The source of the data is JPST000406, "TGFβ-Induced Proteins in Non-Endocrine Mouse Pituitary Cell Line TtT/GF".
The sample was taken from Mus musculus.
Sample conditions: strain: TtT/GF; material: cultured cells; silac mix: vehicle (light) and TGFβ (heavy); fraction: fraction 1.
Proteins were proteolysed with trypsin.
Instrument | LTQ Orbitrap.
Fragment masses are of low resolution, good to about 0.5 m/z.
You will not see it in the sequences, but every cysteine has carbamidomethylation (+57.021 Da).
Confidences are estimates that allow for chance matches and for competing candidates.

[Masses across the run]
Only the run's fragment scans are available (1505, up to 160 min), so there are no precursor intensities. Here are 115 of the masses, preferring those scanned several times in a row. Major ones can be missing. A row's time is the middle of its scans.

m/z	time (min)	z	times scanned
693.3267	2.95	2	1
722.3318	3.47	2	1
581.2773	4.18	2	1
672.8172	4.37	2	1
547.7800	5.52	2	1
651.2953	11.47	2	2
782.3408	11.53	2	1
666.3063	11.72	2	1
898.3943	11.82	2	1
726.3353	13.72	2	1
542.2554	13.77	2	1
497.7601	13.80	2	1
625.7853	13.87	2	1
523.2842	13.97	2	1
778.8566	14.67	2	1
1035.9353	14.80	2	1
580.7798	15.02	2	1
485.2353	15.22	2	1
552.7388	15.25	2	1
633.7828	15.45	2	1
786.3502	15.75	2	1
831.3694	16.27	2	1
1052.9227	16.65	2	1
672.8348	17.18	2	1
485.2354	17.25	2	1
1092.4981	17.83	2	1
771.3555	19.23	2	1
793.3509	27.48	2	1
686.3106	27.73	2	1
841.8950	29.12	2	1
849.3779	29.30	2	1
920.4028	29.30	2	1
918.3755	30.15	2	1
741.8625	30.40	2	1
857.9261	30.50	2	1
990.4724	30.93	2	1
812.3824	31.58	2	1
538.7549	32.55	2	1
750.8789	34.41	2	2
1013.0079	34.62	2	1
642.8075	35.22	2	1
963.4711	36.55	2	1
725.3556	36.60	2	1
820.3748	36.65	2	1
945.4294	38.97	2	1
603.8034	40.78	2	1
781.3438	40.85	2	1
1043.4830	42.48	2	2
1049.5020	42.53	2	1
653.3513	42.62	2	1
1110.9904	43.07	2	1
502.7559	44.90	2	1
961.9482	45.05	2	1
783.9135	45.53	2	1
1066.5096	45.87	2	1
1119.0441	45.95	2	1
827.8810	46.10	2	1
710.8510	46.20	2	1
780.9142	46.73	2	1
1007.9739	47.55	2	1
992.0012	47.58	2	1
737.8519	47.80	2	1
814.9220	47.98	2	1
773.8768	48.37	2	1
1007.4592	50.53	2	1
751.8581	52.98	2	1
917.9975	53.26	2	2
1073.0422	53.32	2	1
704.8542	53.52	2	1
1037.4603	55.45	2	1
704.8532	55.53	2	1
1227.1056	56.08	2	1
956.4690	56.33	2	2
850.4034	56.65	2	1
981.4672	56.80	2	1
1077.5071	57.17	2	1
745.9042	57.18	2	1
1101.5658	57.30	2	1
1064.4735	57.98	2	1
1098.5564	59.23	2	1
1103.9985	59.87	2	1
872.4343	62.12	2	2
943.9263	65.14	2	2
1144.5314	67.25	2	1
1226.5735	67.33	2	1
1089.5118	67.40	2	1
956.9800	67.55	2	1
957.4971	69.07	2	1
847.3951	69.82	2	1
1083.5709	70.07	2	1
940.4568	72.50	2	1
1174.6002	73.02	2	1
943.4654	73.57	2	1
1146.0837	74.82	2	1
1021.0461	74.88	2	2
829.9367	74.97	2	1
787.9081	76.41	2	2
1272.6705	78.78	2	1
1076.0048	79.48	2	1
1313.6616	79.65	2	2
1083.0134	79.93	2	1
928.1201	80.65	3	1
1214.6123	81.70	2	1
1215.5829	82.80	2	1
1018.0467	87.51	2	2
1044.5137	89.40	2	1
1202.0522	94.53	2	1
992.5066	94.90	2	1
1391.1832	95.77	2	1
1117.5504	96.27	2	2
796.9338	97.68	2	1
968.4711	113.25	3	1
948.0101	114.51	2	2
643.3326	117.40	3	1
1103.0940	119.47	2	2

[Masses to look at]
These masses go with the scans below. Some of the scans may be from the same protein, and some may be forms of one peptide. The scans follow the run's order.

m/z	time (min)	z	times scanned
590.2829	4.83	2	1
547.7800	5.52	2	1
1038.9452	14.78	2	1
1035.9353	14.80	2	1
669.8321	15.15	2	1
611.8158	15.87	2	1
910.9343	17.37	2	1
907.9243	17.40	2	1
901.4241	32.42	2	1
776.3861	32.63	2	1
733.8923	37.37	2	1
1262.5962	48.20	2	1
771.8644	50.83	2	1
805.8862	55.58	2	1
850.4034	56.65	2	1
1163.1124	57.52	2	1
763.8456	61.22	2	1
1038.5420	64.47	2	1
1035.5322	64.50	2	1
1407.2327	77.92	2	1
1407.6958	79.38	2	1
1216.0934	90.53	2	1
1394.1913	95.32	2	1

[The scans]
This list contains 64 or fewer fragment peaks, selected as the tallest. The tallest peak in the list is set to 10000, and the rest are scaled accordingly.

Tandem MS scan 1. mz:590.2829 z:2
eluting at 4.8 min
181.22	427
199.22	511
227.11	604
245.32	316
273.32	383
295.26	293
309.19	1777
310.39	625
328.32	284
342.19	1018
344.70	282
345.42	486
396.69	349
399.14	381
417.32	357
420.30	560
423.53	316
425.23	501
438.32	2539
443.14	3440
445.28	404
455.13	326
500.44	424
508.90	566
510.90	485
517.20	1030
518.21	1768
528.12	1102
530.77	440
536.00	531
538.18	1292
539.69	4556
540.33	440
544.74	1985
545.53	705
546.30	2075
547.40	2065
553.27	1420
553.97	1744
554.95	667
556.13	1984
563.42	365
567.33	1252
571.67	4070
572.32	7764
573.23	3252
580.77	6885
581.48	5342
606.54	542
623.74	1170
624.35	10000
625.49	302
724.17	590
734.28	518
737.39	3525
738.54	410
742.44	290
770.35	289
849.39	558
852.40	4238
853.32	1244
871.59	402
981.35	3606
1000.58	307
Proposed sequence: TPEDIGEEQR[Label:13C(6)] - 99%
Source protein: Pleckstrin homology-like domain family B member 2 (Phldb2, Q8K1N2)
Marked peaks:
309.19 → y2
438.32 → y3
567.33 → y4
624.35 → y5
737.39 → y6
852.40 → y7
981.35 → y8
539.69 → y9++
199.22 → b2
328.32 → b3
443.14 → b4
556.13 → b5
742.44 → b7
420.30 → y3-H2O
425.23 → b4-H2O
538.18 → b5-H2O
724.17 → b7-H2O
581.48 → prec-H2O++
625.49 → y5 isotope
738.54 → y6 isotope

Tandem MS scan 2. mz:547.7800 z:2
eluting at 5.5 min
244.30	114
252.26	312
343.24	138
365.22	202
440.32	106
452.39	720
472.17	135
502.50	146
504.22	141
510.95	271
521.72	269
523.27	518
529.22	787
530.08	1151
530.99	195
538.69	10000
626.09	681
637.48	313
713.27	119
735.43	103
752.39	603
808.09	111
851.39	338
Proposed sequence: QDVDNASLAR[Label:13C(6)] - 99%
Source protein: Vimentin (Vim, P20152)
Marked peaks:
252.26 → y2
365.22 → y3
452.39 → y4
523.27 → y5
637.48 → y6
752.39 → y7
851.39 → y8
538.69 → prec-H2O++

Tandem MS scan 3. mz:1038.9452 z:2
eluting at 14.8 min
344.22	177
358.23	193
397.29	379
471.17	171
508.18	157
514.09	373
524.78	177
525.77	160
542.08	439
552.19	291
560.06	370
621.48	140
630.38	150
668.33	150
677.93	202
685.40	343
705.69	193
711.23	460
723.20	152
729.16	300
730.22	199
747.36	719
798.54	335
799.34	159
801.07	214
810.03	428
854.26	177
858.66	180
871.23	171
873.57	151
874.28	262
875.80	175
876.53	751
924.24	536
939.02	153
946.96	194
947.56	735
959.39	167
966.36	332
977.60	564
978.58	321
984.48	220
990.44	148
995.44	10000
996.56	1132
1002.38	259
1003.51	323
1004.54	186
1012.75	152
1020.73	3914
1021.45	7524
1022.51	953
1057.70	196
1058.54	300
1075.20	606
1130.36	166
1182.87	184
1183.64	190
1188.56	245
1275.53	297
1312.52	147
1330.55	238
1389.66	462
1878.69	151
Proposed sequence: EAEETQNSLQAECDQYR[Label:13C(6)] - 99%
Source protein: Ribosome-binding protein 1 (Rrbp1, Q99PL5)
Marked peaks:
344.22 → y2
747.36 → y5
876.53 → y6
947.56 → y7
1188.56 → y9
1275.53 → y10
1389.66 → y11
810.03 → y13++
874.28 → y14++
560.06 → b5
1002.38 → b9
1330.55 → b12
1058.54 → y8-NH3
801.07 → y13-H2O++
542.08 → b5-H2O
984.48 → b9-H2O

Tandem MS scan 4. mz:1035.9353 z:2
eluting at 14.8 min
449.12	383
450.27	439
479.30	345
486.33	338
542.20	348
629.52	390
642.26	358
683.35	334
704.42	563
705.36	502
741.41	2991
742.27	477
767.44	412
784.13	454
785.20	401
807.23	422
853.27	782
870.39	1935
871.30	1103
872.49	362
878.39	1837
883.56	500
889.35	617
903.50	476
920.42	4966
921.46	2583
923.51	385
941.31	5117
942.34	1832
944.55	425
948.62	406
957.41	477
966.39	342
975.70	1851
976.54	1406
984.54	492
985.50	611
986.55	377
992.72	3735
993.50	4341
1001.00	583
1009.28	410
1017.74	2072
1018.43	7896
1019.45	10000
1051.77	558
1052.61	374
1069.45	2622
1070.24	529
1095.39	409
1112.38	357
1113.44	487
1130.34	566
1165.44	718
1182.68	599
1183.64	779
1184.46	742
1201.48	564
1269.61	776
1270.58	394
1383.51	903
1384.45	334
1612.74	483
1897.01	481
Against scan 3, the neutral mass is about 6.02 Da lighter. Moved by the same mass: scan 3's y5 to 741.41, y6 to 870.39, y7 to 941.31, y9 to 1182.68, y10 to 1269.61.
Proposed sequence: EAEETQNSLQAECDQYR - 99%
Source protein: Ribosome-binding protein 1 (Rrbp1, Q99PL5)
Marked peaks:
741.41 → y5
870.39 → y6
941.31 → y7
1069.45 → y8
1182.68 → y9
1269.61 → y10
1383.51 → y11
1612.74 → y13
889.35 → b8
1130.34 → b10
1201.48 → b11
853.27 → y6-NH3
923.51 → y7-H2O
1165.44 → y9-NH3
542.20 → b5-H2O
984.54 → b9-H2O
985.50 → b9-NH3
1112.38 → b10-H2O
1113.44 → b10-NH3
1183.64 → b11-H2O
742.27 → y5 isotope
942.34 → y7 isotope
986.55 → b9-NH3 isotope
1270.58 → y10 isotope
1384.45 → y11 isotope

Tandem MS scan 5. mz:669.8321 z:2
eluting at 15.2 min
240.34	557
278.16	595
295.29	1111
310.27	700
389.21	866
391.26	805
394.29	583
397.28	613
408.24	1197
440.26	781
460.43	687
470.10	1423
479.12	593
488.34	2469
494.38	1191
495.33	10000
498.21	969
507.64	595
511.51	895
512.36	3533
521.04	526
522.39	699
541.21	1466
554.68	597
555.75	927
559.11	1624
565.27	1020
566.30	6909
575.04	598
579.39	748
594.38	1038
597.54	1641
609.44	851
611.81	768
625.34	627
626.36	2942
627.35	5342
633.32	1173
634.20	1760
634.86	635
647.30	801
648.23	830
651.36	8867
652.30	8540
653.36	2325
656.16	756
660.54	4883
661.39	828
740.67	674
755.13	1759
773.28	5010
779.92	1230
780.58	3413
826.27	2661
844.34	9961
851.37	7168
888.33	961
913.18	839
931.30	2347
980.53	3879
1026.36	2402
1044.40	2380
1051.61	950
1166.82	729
Proposed sequence: ATDAEADVASLNR[Label:13C(6)] - 99%
Source protein: Isoform 2 of Tropomyosin alpha-1 chain (Tpm1, P58771-2) (or a close relative)
Marked peaks:
295.29 → y2
408.24 → y3
495.33 → y4
566.30 → y5
780.58 → y7
851.37 → y8
980.53 → y9
1051.61 → y10
634.20 → y12++
488.34 → b5
559.11 → b6
773.28 → b8
844.34 → b9
931.30 → b10
1044.40 → b11
278.16 → y2-NH3
647.30 → y6-H2O
625.34 → y12-H2O++
470.10 → b5-H2O
541.21 → b6-H2O
656.16 → b7-H2O
826.27 → b9-H2O
1026.36 → b11-H2O
660.54 → prec-H2O++

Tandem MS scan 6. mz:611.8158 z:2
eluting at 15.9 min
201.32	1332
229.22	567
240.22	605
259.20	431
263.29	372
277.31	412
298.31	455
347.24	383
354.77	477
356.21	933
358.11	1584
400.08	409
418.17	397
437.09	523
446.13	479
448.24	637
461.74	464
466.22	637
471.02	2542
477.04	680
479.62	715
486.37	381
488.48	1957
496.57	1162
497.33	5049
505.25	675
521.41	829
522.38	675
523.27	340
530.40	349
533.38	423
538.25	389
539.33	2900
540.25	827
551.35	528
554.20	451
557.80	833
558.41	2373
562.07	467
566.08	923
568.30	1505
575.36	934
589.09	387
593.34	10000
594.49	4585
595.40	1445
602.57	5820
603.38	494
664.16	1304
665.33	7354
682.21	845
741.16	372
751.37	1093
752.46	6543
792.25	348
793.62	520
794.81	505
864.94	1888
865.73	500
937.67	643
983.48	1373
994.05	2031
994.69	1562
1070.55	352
Proposed sequence: DIELSPEAQSK[Label:13C(6)] - 99%
Source protein: Monofunctional C1-tetrahydrofolate synthase, mitochondrial (Mthfd1l, Q3V3R1)
Marked peaks:
240.22 → y2
568.30 → y5
665.33 → y6
752.46 → y7
994.69 → y9
229.22 → b2
358.11 → b3
471.02 → b4
558.41 → b5
983.48 → b9
1070.55 → b10
551.35 → y5-NH3
602.57 → prec-H2O++

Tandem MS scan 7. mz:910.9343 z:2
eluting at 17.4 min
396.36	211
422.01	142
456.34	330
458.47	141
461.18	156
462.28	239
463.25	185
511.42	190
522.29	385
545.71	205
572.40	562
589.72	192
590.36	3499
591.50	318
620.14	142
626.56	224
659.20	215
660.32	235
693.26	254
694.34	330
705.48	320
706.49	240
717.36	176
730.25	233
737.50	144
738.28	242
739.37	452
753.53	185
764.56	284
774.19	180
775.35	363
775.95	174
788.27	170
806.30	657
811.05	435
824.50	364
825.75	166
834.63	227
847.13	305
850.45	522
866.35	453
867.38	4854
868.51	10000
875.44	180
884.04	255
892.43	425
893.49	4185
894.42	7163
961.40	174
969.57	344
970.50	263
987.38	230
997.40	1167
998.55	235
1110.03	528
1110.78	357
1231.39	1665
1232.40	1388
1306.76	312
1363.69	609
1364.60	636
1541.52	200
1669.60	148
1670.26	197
Proposed sequence: EAAGEGPVLYEDPPDQK[Label:13C(6)] - 99%
Source protein: DNA repair nuclease/redox regulator APEX1 (Apex1, P28352)
Marked peaks:
396.36 → y3
590.36 → y5
705.48 → y6
834.63 → y7
997.40 → y8
1306.76 → y11
1363.69 → y12
775.35 → y14++
811.05 → y15++
824.50 → b9
987.38 → b10
1231.39 → b12
572.40 → y5-H2O
693.26 → b8-H2O
806.30 → b9-H2O
969.57 → b10-H2O
591.50 → y5 isotope
970.50 → b10-H2O isotope
998.55 → y8 isotope
1232.40 → b12 isotope
1364.60 → y12 isotope

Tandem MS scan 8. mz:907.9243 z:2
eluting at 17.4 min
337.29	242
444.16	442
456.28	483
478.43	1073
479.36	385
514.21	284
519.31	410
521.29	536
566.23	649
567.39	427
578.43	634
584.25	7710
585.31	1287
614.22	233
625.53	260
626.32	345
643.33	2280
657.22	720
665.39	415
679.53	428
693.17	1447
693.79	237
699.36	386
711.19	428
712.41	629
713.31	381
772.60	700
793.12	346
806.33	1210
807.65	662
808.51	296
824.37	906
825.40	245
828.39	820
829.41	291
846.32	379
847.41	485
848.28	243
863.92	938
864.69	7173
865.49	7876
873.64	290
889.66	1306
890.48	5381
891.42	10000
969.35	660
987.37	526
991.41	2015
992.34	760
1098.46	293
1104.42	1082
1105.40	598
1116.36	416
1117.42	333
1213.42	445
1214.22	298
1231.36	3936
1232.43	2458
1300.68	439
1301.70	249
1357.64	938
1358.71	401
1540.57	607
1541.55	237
Compared with scan 7, this peptide measures about 6.02 Da lighter. The peaks in common include that scan's b9, b10 and b12. Moved by the same mass: scan 7's y5 to 584.25, y6 to 699.36, y7 to 828.39, y8 to 991.41, y11 to 1300.68.
Proposed sequence: EAAGEGPVLYEDPPDQK - 99%
Source protein: DNA repair nuclease/redox regulator APEX1 (Apex1, P28352)
Marked peaks:
584.25 → y5
699.36 → y6
828.39 → y7
991.41 → y8
1104.42 → y9
1300.68 → y11
1357.64 → y12
711.19 → b8
824.37 → b9
987.37 → b10
1116.36 → b11
1231.36 → b12
1540.57 → b15
566.23 → y5-H2O
693.17 → b8-H2O
806.33 → b9-H2O
969.35 → b10-H2O
1098.46 → b11-H2O
1213.42 → b12-H2O
585.31 → y5 isotope
825.40 → b9 isotope
829.41 → y7 isotope
992.34 → y8 isotope
1105.40 → y9 isotope
1117.42 → b11 isotope
1214.22 → b12-H2O isotope
1232.43 → b12 isotope
1301.70 → y11 isotope
1358.71 → y12 isotope
1541.55 → b15 isotope

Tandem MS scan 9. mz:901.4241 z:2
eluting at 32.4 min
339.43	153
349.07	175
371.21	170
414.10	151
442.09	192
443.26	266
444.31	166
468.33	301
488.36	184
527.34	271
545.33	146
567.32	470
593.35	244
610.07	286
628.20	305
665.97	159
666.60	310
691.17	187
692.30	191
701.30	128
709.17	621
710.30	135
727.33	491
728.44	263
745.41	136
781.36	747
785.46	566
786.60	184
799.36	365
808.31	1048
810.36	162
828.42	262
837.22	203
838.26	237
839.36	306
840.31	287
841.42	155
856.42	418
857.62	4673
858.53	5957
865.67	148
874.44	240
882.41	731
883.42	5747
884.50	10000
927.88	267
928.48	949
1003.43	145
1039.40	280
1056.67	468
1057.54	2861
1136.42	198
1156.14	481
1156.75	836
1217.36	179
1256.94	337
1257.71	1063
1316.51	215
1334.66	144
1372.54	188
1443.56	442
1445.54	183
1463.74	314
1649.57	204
Proposed sequence: SVGDGETVEFDVVEGEK[Label:13C(6)] - 99%
Source protein: Y-box-binding protein 1 (Ybx1, P62960) (or a close relative)
Marked peaks:
468.33 → y4
567.32 → y5
666.60 → y6
781.36 → y7
928.48 → y8
1057.54 → y9
1156.75 → y10
1257.71 → y11
1443.56 → y13
808.31 → y15++
857.62 → y16++
874.44 → b9
1334.66 → b13
1463.74 → b14
1649.57 → b16
1039.40 → y9-H2O
799.36 → y15-H2O++
527.34 → b6-H2O
628.20 → b7-H2O
727.33 → b8-H2O
856.42 → b9-H2O
1316.51 → b13-H2O
728.44 → b8-H2O isotope

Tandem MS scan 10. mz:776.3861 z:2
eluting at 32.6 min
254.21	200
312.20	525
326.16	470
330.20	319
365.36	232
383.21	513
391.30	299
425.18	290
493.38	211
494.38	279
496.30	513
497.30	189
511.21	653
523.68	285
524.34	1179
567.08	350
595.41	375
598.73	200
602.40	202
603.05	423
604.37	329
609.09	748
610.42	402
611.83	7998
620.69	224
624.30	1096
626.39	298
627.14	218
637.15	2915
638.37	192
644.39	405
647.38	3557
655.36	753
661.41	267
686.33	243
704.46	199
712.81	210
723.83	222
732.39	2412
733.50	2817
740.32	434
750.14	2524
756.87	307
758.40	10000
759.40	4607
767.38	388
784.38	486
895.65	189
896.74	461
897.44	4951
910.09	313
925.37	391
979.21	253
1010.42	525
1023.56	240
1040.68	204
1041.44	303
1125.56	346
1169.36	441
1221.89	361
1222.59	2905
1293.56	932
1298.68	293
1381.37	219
Proposed sequence: EEAPDILCLQETK[Label:13C(6)] - 99%
Source protein: DNA repair nuclease/redox regulator APEX1 (Apex1, P28352)
Marked peaks:
254.21 → y2
383.21 → y3
511.21 → y4
624.30 → y5
784.38 → y6
897.44 → y7
1010.42 → y8
1125.56 → y9
1222.59 → y10
611.83 → y10++
1293.56 → y11
647.38 → y11++
330.20 → b3
655.36 → b6
1041.44 → b9
1169.36 → b10
1298.68 → b11
312.20 → b3-H2O
524.34 → b5-H2O
637.15 → b6-H2O
1023.56 → b9-H2O
740.32 → a7

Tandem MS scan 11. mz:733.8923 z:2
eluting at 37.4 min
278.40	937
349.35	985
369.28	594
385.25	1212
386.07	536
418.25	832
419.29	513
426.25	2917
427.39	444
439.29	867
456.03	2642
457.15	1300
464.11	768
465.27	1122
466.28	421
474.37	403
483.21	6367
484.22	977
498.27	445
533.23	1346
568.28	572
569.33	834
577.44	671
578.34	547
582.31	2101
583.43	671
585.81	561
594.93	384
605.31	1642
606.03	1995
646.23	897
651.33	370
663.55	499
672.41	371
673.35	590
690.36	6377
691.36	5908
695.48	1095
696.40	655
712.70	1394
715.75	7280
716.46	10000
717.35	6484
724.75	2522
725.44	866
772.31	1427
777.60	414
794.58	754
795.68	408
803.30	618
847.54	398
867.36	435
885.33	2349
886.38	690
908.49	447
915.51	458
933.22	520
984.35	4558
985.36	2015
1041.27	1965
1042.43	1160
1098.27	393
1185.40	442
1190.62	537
Proposed sequence: SDIDEIVLVGGSTR[Label:13C(6)] - 99%
Source protein: Endoplasmic reticulum chaperone BiP (Hspa5, P20029)
Marked peaks:
369.28 → y3
426.25 → y4
483.21 → y5
582.31 → y6
695.48 → y7
794.58 → y8
690.36 → y13++
673.35 → b6
772.31 → b7
885.33 → b8
984.35 → b9
1041.27 → b10
1185.40 → b12
465.27 → y5-H2O
867.36 → b8-H2O
724.75 → prec-H2O++
427.39 → y4 isotope
484.22 → y5 isotope
583.43 → y6 isotope
795.68 → y8 isotope
886.38 → b8 isotope
985.36 → b9 isotope
1042.43 → b10 isotope

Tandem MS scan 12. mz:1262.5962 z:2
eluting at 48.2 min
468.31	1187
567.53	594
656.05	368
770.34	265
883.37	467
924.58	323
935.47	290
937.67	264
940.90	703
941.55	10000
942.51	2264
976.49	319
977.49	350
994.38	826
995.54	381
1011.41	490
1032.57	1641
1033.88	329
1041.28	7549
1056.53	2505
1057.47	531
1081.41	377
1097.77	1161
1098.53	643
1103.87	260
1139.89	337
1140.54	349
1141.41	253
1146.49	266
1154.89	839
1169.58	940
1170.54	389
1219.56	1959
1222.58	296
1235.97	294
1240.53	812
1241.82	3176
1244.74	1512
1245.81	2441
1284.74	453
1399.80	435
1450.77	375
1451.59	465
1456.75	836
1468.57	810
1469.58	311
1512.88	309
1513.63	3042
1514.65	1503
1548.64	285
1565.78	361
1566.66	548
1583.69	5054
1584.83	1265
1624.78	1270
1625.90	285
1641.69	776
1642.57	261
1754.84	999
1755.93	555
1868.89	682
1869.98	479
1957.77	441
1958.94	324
Proposed sequence: TDLNPDNLQGGDDLDPNYVLSSR[Label:13C(6)] - 99%
Source protein: Creatine kinase B-type (Ckb, Q04447)
Marked peaks:
468.31 → y4
567.53 → y5
941.55 → y8
1056.53 → y9
1169.58 → y10
1284.74 → y11
1399.80 → y12
1456.75 → y13
1513.63 → y14
1641.69 → y15
1754.84 → y16
1868.89 → y17
1041.28 → y19++
1154.89 → y21++
770.34 → b7
883.37 → b8
1011.41 → b9
1240.53 → b12
1468.57 → b14
1583.69 → b15
1957.77 → b18
924.58 → y8-NH3
1624.78 → y15-NH3
994.38 → b9-NH3
1222.58 → b12-H2O
1450.77 → b14-H2O
1451.59 → b14-NH3
1565.78 → b15-H2O
1566.66 → b15-NH3
942.51 → y8 isotope
995.54 → b9-NH3 isotope
1057.47 → y9 isotope
1170.54 → y10 isotope
1469.58 → b14 isotope
1514.65 → y14 isotope
1584.83 → b15 isotope
1625.90 → y15-NH3 isotope
1642.57 → y15 isotope
1755.93 → y16 isotope
1869.98 → y17 isotope
1958.94 → b18 isotope

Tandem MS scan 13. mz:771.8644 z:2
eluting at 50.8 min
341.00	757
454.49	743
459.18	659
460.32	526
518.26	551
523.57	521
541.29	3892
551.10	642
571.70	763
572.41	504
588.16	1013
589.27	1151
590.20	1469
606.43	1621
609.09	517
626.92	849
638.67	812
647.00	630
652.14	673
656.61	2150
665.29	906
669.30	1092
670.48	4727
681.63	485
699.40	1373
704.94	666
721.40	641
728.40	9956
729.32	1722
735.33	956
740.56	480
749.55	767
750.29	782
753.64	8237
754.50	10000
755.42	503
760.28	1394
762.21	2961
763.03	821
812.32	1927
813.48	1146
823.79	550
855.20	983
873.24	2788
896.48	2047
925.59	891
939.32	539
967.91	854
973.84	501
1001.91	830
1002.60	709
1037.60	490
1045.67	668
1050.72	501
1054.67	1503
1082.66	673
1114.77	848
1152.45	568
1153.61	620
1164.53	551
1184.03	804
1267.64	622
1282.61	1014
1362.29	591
Proposed sequence: MEEADALIESLCR[Label:13C(6)] - 99%
Source protein: 26S proteasome non-ATPase regulatory subunit 1 (Psmd1, Q3TXS7)
Marked peaks:
341.00 → y2
541.29 → y4
670.48 → y5
896.48 → y7
1082.66 → y9
1153.61 → y10
1282.61 → y11
760.28 → b7
873.24 → b8

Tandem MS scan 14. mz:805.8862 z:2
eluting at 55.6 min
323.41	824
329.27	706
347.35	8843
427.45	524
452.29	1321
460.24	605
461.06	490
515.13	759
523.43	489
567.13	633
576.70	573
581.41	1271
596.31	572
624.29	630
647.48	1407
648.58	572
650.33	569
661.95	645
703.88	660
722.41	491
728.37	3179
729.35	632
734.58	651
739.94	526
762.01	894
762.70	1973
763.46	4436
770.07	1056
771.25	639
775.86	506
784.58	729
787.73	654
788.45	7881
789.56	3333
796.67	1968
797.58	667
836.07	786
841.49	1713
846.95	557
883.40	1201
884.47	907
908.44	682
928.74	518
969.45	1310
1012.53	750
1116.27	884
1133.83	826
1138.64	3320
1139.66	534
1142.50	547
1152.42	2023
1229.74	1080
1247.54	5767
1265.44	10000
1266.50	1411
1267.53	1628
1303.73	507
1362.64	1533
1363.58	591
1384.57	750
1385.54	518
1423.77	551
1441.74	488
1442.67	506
Proposed sequence: FTDDYQLFEELGK[Label:13C(6)] - 99%
Source protein: Calcium/calmodulin-dependent protein kinase type II subunit gamma (Camk2g, Q923T9)
Marked peaks:
323.41 → y3
452.29 → y4
581.41 → y5
728.37 → y6
841.49 → y7
969.45 → y8
1247.54 → y10
1362.64 → y11
883.40 → b7
1012.53 → b8-H2O
1142.50 → b9-NH3
1384.57 → b11-NH3
1441.74 → b12-NH3
796.67 → prec-H2O++
729.35 → y6 isotope
1363.58 → y11 isotope
1385.54 → b11-NH3 isotope
1442.67 → b12-NH3 isotope

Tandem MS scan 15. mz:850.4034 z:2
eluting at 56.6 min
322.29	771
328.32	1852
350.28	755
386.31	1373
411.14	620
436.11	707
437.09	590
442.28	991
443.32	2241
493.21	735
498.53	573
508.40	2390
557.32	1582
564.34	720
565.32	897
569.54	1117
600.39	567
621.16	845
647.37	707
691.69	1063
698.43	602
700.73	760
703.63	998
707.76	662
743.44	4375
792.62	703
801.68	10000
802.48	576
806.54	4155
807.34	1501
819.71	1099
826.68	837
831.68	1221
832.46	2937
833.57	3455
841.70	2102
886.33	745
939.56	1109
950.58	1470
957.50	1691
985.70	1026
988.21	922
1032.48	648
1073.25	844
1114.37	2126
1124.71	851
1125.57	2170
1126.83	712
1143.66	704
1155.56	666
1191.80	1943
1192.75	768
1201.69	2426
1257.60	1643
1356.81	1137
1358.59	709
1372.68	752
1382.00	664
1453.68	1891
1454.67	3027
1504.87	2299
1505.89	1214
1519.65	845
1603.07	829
Proposed sequence: ALDQASEEIWNDFR[Label:13C(6)] - 99%
Source protein: Methionine aminopeptidase 2 (Metap2, O08663)
Marked peaks:
328.32 → y2
443.32 → y3
557.32 → y4
743.44 → y5
985.70 → y7
493.21 → y7++
1201.69 → y9
957.50 → b9
1143.66 → b10
1257.60 → b11
1372.68 → b12
1519.65 → b13
411.14 → b4-NH3
698.43 → b7-NH3
939.56 → b9-H2O
1125.57 → b10-H2O
841.70 → prec-H2O++

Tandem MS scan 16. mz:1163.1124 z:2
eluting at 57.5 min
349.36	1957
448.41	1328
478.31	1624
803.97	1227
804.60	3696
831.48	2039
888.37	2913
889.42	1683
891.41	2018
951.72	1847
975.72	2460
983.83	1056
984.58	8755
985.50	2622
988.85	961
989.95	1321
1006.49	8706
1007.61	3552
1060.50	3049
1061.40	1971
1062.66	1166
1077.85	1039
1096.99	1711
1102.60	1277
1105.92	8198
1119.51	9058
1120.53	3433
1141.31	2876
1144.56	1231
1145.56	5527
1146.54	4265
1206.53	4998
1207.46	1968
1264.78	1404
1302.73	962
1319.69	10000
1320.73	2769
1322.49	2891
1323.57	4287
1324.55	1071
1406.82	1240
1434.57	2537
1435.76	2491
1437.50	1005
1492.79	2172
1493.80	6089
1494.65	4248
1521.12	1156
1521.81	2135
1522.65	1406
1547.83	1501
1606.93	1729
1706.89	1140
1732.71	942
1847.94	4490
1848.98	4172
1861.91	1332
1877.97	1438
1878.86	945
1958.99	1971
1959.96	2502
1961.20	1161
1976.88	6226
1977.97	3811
Proposed sequence: DK[Label:13C(6)]LDGNELDLSLSDLNEVPVK[Label:13C(6)] - 99%
Source protein: Leucine-rich repeat-containing protein 59 (Lrrc59, Q922Q8)
Marked peaks:
349.36 → y3
448.41 → y4
804.60 → y7
1319.69 → y12
1434.57 → y13
1547.83 → y14
1847.94 → y17
1105.92 → y20++
478.31 → b4
891.41 → b8
1406.82 → b13
1521.81 → b14
1877.97 → b17
1976.88 → b18
1958.99 → b18-H2O
1006.49 → y9 or b9
1102.60 → y10-NH3 or b10-NH3
1119.51 → y10 or b10
1206.53 → y11 or b11
1302.73 → y12-NH3 or b12-NH3
1320.73 → y12 isotope
1435.76 → y13 isotope
1522.65 → b14 isotope
1848.98 → y17 isotope
1878.86 → b17 isotope
1977.97 → b18 isotope

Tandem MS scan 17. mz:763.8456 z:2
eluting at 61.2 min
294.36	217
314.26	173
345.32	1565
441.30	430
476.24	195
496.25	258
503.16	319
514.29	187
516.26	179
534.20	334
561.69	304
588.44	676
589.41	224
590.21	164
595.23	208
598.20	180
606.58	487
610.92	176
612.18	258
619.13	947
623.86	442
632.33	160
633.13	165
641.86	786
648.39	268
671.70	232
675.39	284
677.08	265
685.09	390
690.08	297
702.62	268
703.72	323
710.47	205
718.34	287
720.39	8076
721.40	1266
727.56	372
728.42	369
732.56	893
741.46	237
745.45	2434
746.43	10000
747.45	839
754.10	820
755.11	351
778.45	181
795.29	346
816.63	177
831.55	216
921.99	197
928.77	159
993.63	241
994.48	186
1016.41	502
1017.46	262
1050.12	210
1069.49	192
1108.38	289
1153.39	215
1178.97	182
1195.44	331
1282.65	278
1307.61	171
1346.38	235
Proposed sequence: DESSDNFGSFFLR[Label:13C(6)] - 90%
Source protein: Leucine-rich PPR motif-containing protein, mitochondrial (Lrpprc, Q6PB66)
Marked peaks:
294.36 → y2
441.30 → y3
588.44 → y4
675.39 → y5
732.56 → y6
993.63 → y8
1282.65 → y11
641.86 → y11++
534.20 → b5
795.29 → b7
589.41 → y4 isotope
994.48 → y8 isotope

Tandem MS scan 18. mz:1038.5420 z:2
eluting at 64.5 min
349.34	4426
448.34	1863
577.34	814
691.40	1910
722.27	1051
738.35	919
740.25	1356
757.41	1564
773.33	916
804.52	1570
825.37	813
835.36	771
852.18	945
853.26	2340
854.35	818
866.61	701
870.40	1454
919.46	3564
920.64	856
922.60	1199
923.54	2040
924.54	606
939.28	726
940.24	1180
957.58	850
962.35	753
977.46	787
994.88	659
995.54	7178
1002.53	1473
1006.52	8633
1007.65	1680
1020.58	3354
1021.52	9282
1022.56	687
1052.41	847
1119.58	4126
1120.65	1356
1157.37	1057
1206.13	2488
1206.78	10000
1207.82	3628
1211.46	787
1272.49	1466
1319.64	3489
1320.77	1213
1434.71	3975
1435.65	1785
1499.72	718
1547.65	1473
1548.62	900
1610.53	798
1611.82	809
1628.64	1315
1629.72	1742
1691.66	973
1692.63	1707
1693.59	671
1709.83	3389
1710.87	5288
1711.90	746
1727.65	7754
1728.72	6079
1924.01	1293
Against scan 16, the neutral mass is about 249.14 Da lighter. The peaks in common include scan 16's y3, y4, y7, y12, y13 and y14. Moved by the same mass: scan 16's b13 to 1157.37 (b11 here), b14 to 1272.49 (b12 here), b17 to 1628.64 (b15 here), b18 to 1727.65 (b16 here).
Proposed sequence: LDGNELDLSLSDLNEVPVK[Label:13C(6)] - 99%
Source protein: Leucine-rich repeat-containing protein 59 (Lrrc59, Q922Q8)
Marked peaks:
349.34 → y3
448.34 → y4
577.34 → y5
691.40 → y6
804.52 → y7
919.46 → y8
1006.52 → y9
1119.58 → y10
1206.78 → y11
1319.64 → y12
1434.71 → y13
1547.65 → y14
757.41 → b7
870.40 → b8
957.58 → b9
1157.37 → b11
1272.49 → b12
1499.72 → b14
1628.64 → b15
1727.65 → b16
1924.01 → b18
740.25 → b7-NH3
852.18 → b8-H2O
853.26 → b8-NH3
939.28 → b9-H2O
940.24 → b9-NH3
1052.41 → b10-H2O
1610.53 → b15-H2O
1611.82 → b15-NH3
1709.83 → b16-H2O
1710.87 → b16-NH3
854.35 → b8-NH3 isotope
920.64 → y8 isotope
1007.65 → y9 isotope
1120.65 → y10 isotope
1207.82 → y11 isotope
1320.77 → y12 isotope
1435.65 → y13 isotope
1548.62 → y14 isotope
1711.90 → b16-NH3 isotope
1728.72 → b16 isotope

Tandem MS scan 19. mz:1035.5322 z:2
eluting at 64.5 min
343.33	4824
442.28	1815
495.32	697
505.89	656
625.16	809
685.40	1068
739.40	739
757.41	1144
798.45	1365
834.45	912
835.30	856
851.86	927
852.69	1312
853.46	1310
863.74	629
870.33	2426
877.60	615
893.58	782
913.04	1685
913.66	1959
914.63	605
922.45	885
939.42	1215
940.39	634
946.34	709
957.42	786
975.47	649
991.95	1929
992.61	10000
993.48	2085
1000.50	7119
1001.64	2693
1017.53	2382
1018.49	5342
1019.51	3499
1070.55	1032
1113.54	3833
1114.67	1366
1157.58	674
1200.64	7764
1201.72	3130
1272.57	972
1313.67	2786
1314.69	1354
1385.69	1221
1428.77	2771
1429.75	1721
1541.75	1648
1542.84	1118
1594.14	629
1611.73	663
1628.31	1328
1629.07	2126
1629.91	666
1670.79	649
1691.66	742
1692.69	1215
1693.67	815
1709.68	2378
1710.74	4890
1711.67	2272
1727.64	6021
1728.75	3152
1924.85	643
Relative to scan 18, the neutral mass is about 6.02 Da lighter. The peaks in common include that scan's b7, b8, b9, b11, b12 and b16. Shifted by that mass: that scan's y3 to 343.33, y4 to 442.28, y6 to 685.40, y7 to 798.45, y8 to 913.66.
Proposed sequence: LDGNELDLSLSDLNEVPVK - 99%
Source protein: Leucine-rich repeat-containing protein 59 (Lrrc59, Q922Q8)
Marked peaks:
343.33 → y3
442.28 → y4
685.40 → y6
798.45 → y7
913.66 → y8
1000.50 → y9
1113.54 → y10
1200.64 → y11
1313.67 → y12
1428.77 → y13
1541.75 → y14
1670.79 → y15
757.41 → b7
870.33 → b8
957.42 → b9
1070.55 → b10
1157.58 → b11
1272.57 → b12
1385.69 → b13
1727.64 → b16
625.16 → b6-NH3
739.40 → b7-H2O
939.42 → b9-H2O
1611.73 → b15-NH3
1709.68 → b16-H2O
1710.74 → b16-NH3
914.63 → y8 isotope
1001.64 → y9 isotope
1114.67 → y10 isotope
1201.72 → y11 isotope
1314.69 → y12 isotope
1429.75 → y13 isotope
1542.84 → y14 isotope
1711.67 → b16-NH3 isotope
1728.75 → b16 isotope

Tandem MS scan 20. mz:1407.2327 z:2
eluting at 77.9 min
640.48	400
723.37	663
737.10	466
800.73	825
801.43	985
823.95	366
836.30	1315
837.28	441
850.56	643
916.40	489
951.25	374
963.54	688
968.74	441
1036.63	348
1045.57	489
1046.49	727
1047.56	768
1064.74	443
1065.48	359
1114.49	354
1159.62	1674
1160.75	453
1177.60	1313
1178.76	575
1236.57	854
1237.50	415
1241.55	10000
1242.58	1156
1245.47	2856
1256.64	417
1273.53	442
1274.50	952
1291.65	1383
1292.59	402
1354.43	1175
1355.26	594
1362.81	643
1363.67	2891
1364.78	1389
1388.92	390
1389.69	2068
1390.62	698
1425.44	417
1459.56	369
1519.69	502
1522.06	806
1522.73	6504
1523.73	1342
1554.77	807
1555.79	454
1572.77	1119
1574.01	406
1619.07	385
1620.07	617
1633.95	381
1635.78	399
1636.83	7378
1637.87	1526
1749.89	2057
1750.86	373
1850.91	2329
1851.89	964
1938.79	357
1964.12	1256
Proposed sequence: LPIPDSQVLTINPALPVEDAAEDYAR[Label:13C(6)] - 90%
Source protein: 6-phosphogluconolactonase (Pgls, Q9CQ60)
Marked peaks:
801.43 → y7
916.40 → y8
1045.57 → y9
1241.55 → y11
1354.43 → y12
1522.73 → y14
1636.83 → y15
1749.89 → y16
1850.91 → y17
1964.12 → y18
1245.47 → y23++
850.56 → b8
963.54 → b9
1064.74 → b10
1177.60 → b11
1291.65 → b12
1388.92 → b13
1572.77 → b15
1236.57 → y23-H2O++
1046.49 → b10-H2O
1047.56 → b10-NH3
1159.62 → b11-H2O
1273.53 → b12-H2O
1274.50 → b12-NH3
1554.77 → b15-H2O
723.37 → a7
1036.63 → a10
1178.76 → b11 isotope
1242.58 → y11 isotope
1292.59 → b12 isotope
1355.26 → y12 isotope
1523.73 → y14 isotope
1637.87 → y15 isotope
1851.89 → y17 isotope

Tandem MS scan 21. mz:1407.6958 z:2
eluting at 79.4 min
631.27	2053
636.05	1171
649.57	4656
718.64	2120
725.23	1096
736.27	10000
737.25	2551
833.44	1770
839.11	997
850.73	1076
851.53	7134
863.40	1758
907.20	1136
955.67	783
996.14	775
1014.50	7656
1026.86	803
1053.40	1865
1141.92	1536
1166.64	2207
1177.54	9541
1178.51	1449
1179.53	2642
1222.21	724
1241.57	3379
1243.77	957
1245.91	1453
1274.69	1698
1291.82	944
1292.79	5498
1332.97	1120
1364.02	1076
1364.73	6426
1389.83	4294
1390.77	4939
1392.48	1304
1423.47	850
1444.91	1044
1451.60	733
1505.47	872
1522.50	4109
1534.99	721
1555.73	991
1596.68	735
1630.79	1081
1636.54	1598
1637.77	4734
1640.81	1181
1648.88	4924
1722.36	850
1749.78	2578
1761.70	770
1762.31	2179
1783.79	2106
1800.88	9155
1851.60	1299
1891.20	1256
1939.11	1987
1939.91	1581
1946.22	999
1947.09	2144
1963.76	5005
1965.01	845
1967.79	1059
Proposed sequence: VEQIAAIAQELNELDYYDSPSVNAR[Label:13C(6)] - 90%
Source protein: Alpha-actinin-1 (Actn1, Q7TPR4)
Marked peaks:
649.57 → y6
736.27 → y7
851.53 → y8
1014.50 → y9
1177.54 → y10
1292.79 → y11
1534.99 → y13
1648.88 → y14
1761.70 → y15
725.23 → b7
1053.40 → b10
1166.64 → b11
1637.77 → b15
1800.88 → b16
1963.76 → b17
631.27 → y6-H2O
833.44 → y8-H2O
1630.79 → y14-H2O
1783.79 → b16-NH3
737.25 → y7 isotope
1178.51 → y10 isotope

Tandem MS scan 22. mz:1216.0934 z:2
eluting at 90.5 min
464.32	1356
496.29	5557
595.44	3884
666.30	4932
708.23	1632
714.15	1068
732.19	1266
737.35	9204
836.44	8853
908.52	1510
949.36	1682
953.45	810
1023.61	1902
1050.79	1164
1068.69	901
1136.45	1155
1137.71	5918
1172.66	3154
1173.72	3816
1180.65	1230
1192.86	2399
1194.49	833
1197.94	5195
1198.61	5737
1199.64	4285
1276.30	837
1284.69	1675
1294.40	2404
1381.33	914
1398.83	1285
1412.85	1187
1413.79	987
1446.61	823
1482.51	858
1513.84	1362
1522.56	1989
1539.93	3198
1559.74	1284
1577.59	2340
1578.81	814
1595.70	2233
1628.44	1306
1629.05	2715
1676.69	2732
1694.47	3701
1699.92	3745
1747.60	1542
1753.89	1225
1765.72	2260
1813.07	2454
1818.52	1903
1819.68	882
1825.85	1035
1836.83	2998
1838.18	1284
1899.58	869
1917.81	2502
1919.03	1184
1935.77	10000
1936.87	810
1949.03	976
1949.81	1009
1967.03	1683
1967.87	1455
Proposed sequence: TASEMVLADDNFSTIVAAVEEGR[Label:13C(6)] - 99%
Source protein: Sarcoplasmic/endoplasmic reticulum calcium ATPase 2 (Atp2a2, O55143) (or a close relative)
Marked peaks:
496.29 → y4
595.44 → y5
666.30 → y6
737.35 → y7
836.44 → y8
949.36 → y9
1050.79 → y10
1137.71 → y11
1284.69 → y12
1398.83 → y13
1513.84 → y14
1699.92 → y16
1813.07 → y17
732.19 → b7
1294.40 → b12
1482.51 → b14
1595.70 → b15
1765.72 → b17
1836.83 → b18
1935.77 → b19
714.15 → b7-H2O
1577.59 → b15-H2O
1676.69 → b16-H2O
1917.81 → b19-H2O
1936.87 → b19 isotope

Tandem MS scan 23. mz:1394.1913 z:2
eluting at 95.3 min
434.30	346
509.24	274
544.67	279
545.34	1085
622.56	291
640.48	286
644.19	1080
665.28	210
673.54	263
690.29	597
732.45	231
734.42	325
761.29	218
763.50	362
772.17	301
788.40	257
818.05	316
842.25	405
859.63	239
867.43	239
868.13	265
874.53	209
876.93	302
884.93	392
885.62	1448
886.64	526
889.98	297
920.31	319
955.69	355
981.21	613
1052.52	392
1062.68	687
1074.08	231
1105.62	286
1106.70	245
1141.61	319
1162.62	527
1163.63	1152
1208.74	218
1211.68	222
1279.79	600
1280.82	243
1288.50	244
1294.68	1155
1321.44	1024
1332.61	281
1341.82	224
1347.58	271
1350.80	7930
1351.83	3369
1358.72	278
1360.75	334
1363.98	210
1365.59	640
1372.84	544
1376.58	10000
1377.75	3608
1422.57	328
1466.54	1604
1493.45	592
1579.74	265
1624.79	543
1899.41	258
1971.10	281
Proposed sequence: IVEFLQSFDEITAMTGDGVNDAPALK[Label:13C(6)] - 90%
Source protein: Sarcoplasmic/endoplasmic reticulum calcium ATPase 2 (Atp2a2, O55143)
Marked peaks:
434.30 → y4
734.42 → y7
1163.63 → y12
1294.68 → y13
1365.59 → y14
1466.54 → y15
1579.74 → y16
1971.10 → y19
1208.74 → b10
1321.44 → b11
1422.57 → b12
1624.79 → b14
1347.58 → y14-H2O

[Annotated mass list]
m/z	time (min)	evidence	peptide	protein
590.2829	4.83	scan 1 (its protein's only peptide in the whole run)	TPEDIGEEQR[Label:13C(6)]	Phldb2 (rests on one peptide)
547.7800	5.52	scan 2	QDVDNASLAR[Label:13C(6)]	Vim
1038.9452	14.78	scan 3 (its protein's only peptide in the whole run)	EAEETQNSLQAECDQYR[Label:13C(6)]	Rrbp1 (rests on one peptide)
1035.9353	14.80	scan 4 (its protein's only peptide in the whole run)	EAEETQNSLQAECDQYR	Rrbp1 (rests on one peptide)
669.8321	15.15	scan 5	ATDAEADVASLNR[Label:13C(6)]	Tpm1 (or a close relative)
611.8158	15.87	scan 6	DIELSPEAQSK[Label:13C(6)]	Mthfd1l
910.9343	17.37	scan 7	EAAGEGPVLYEDPPDQK[Label:13C(6)]	Apex1
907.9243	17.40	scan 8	EAAGEGPVLYEDPPDQK	Apex1
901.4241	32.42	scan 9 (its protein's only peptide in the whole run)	SVGDGETVEFDVVEGEK[Label:13C(6)]	Ybx1 (or a close relative) (rests on one peptide)
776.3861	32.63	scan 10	EEAPDILCLQETK[Label:13C(6)]	Apex1
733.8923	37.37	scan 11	SDIDEIVLVGGSTR[Label:13C(6)]	Hspa5
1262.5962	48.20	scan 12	TDLNPDNLQGGDDLDPNYVLSSR[Label:13C(6)]	Ckb
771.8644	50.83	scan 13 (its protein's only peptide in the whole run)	MEEADALIESLCR[Label:13C(6)]	Psmd1 (rests on one peptide)
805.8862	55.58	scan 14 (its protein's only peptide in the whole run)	FTDDYQLFEELGK[Label:13C(6)]	Camk2g (rests on one peptide)
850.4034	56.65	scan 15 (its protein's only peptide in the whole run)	ALDQASEEIWNDFR[Label:13C(6)]	Metap2 (rests on one peptide)
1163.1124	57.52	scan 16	DK[Label:13C(6)]LDGNELDLSLSDLNEVPVK[Label:13C(6)]	Lrrc59
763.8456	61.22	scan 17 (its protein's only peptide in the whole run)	DESSDNFGSFFLR[Label:13C(6)]	Lrpprc (rests on one peptide)
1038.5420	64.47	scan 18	LDGNELDLSLSDLNEVPVK[Label:13C(6)]	Lrrc59
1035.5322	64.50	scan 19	LDGNELDLSLSDLNEVPVK	Lrrc59
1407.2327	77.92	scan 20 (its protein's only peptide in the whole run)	LPIPDSQVLTINPALPVEDAAEDYAR[Label:13C(6)]	Pgls (rests on one peptide)
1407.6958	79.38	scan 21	VEQIAAIAQELNELDYYDSPSVNAR[Label:13C(6)]	Actn1
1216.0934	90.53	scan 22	TASEMVLADDNFSTIVAAVEEGR[Label:13C(6)]	Atp2a2 (or a close relative)
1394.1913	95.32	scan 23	IVEFLQSFDEITAMTGDGVNDAPALK[Label:13C(6)]	Atp2a2

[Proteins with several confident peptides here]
- Scans 7, 8 and 10: 2 peptides of DNA repair nuclease/redox regulator APEX1 (Apex1, P28352). These scans cover residues 35-51 and 85-97 of its 317 residues.
- Scans 16, 18 and 19: 2 peptides of Leucine-rich repeat-containing protein 59 (Lrrc59, Q922Q8). These scans cover residues 13-33 of its 307 residues.
- Scans 22 and 23: 2 peptides of Sarcoplasmic/endoplasmic reticulum calcium ATPase 2 (Atp2a2, O55143). These scans cover residues 686-711 and 728-750 of its 1044 residues. 1 of the peptides could also come from a close relative.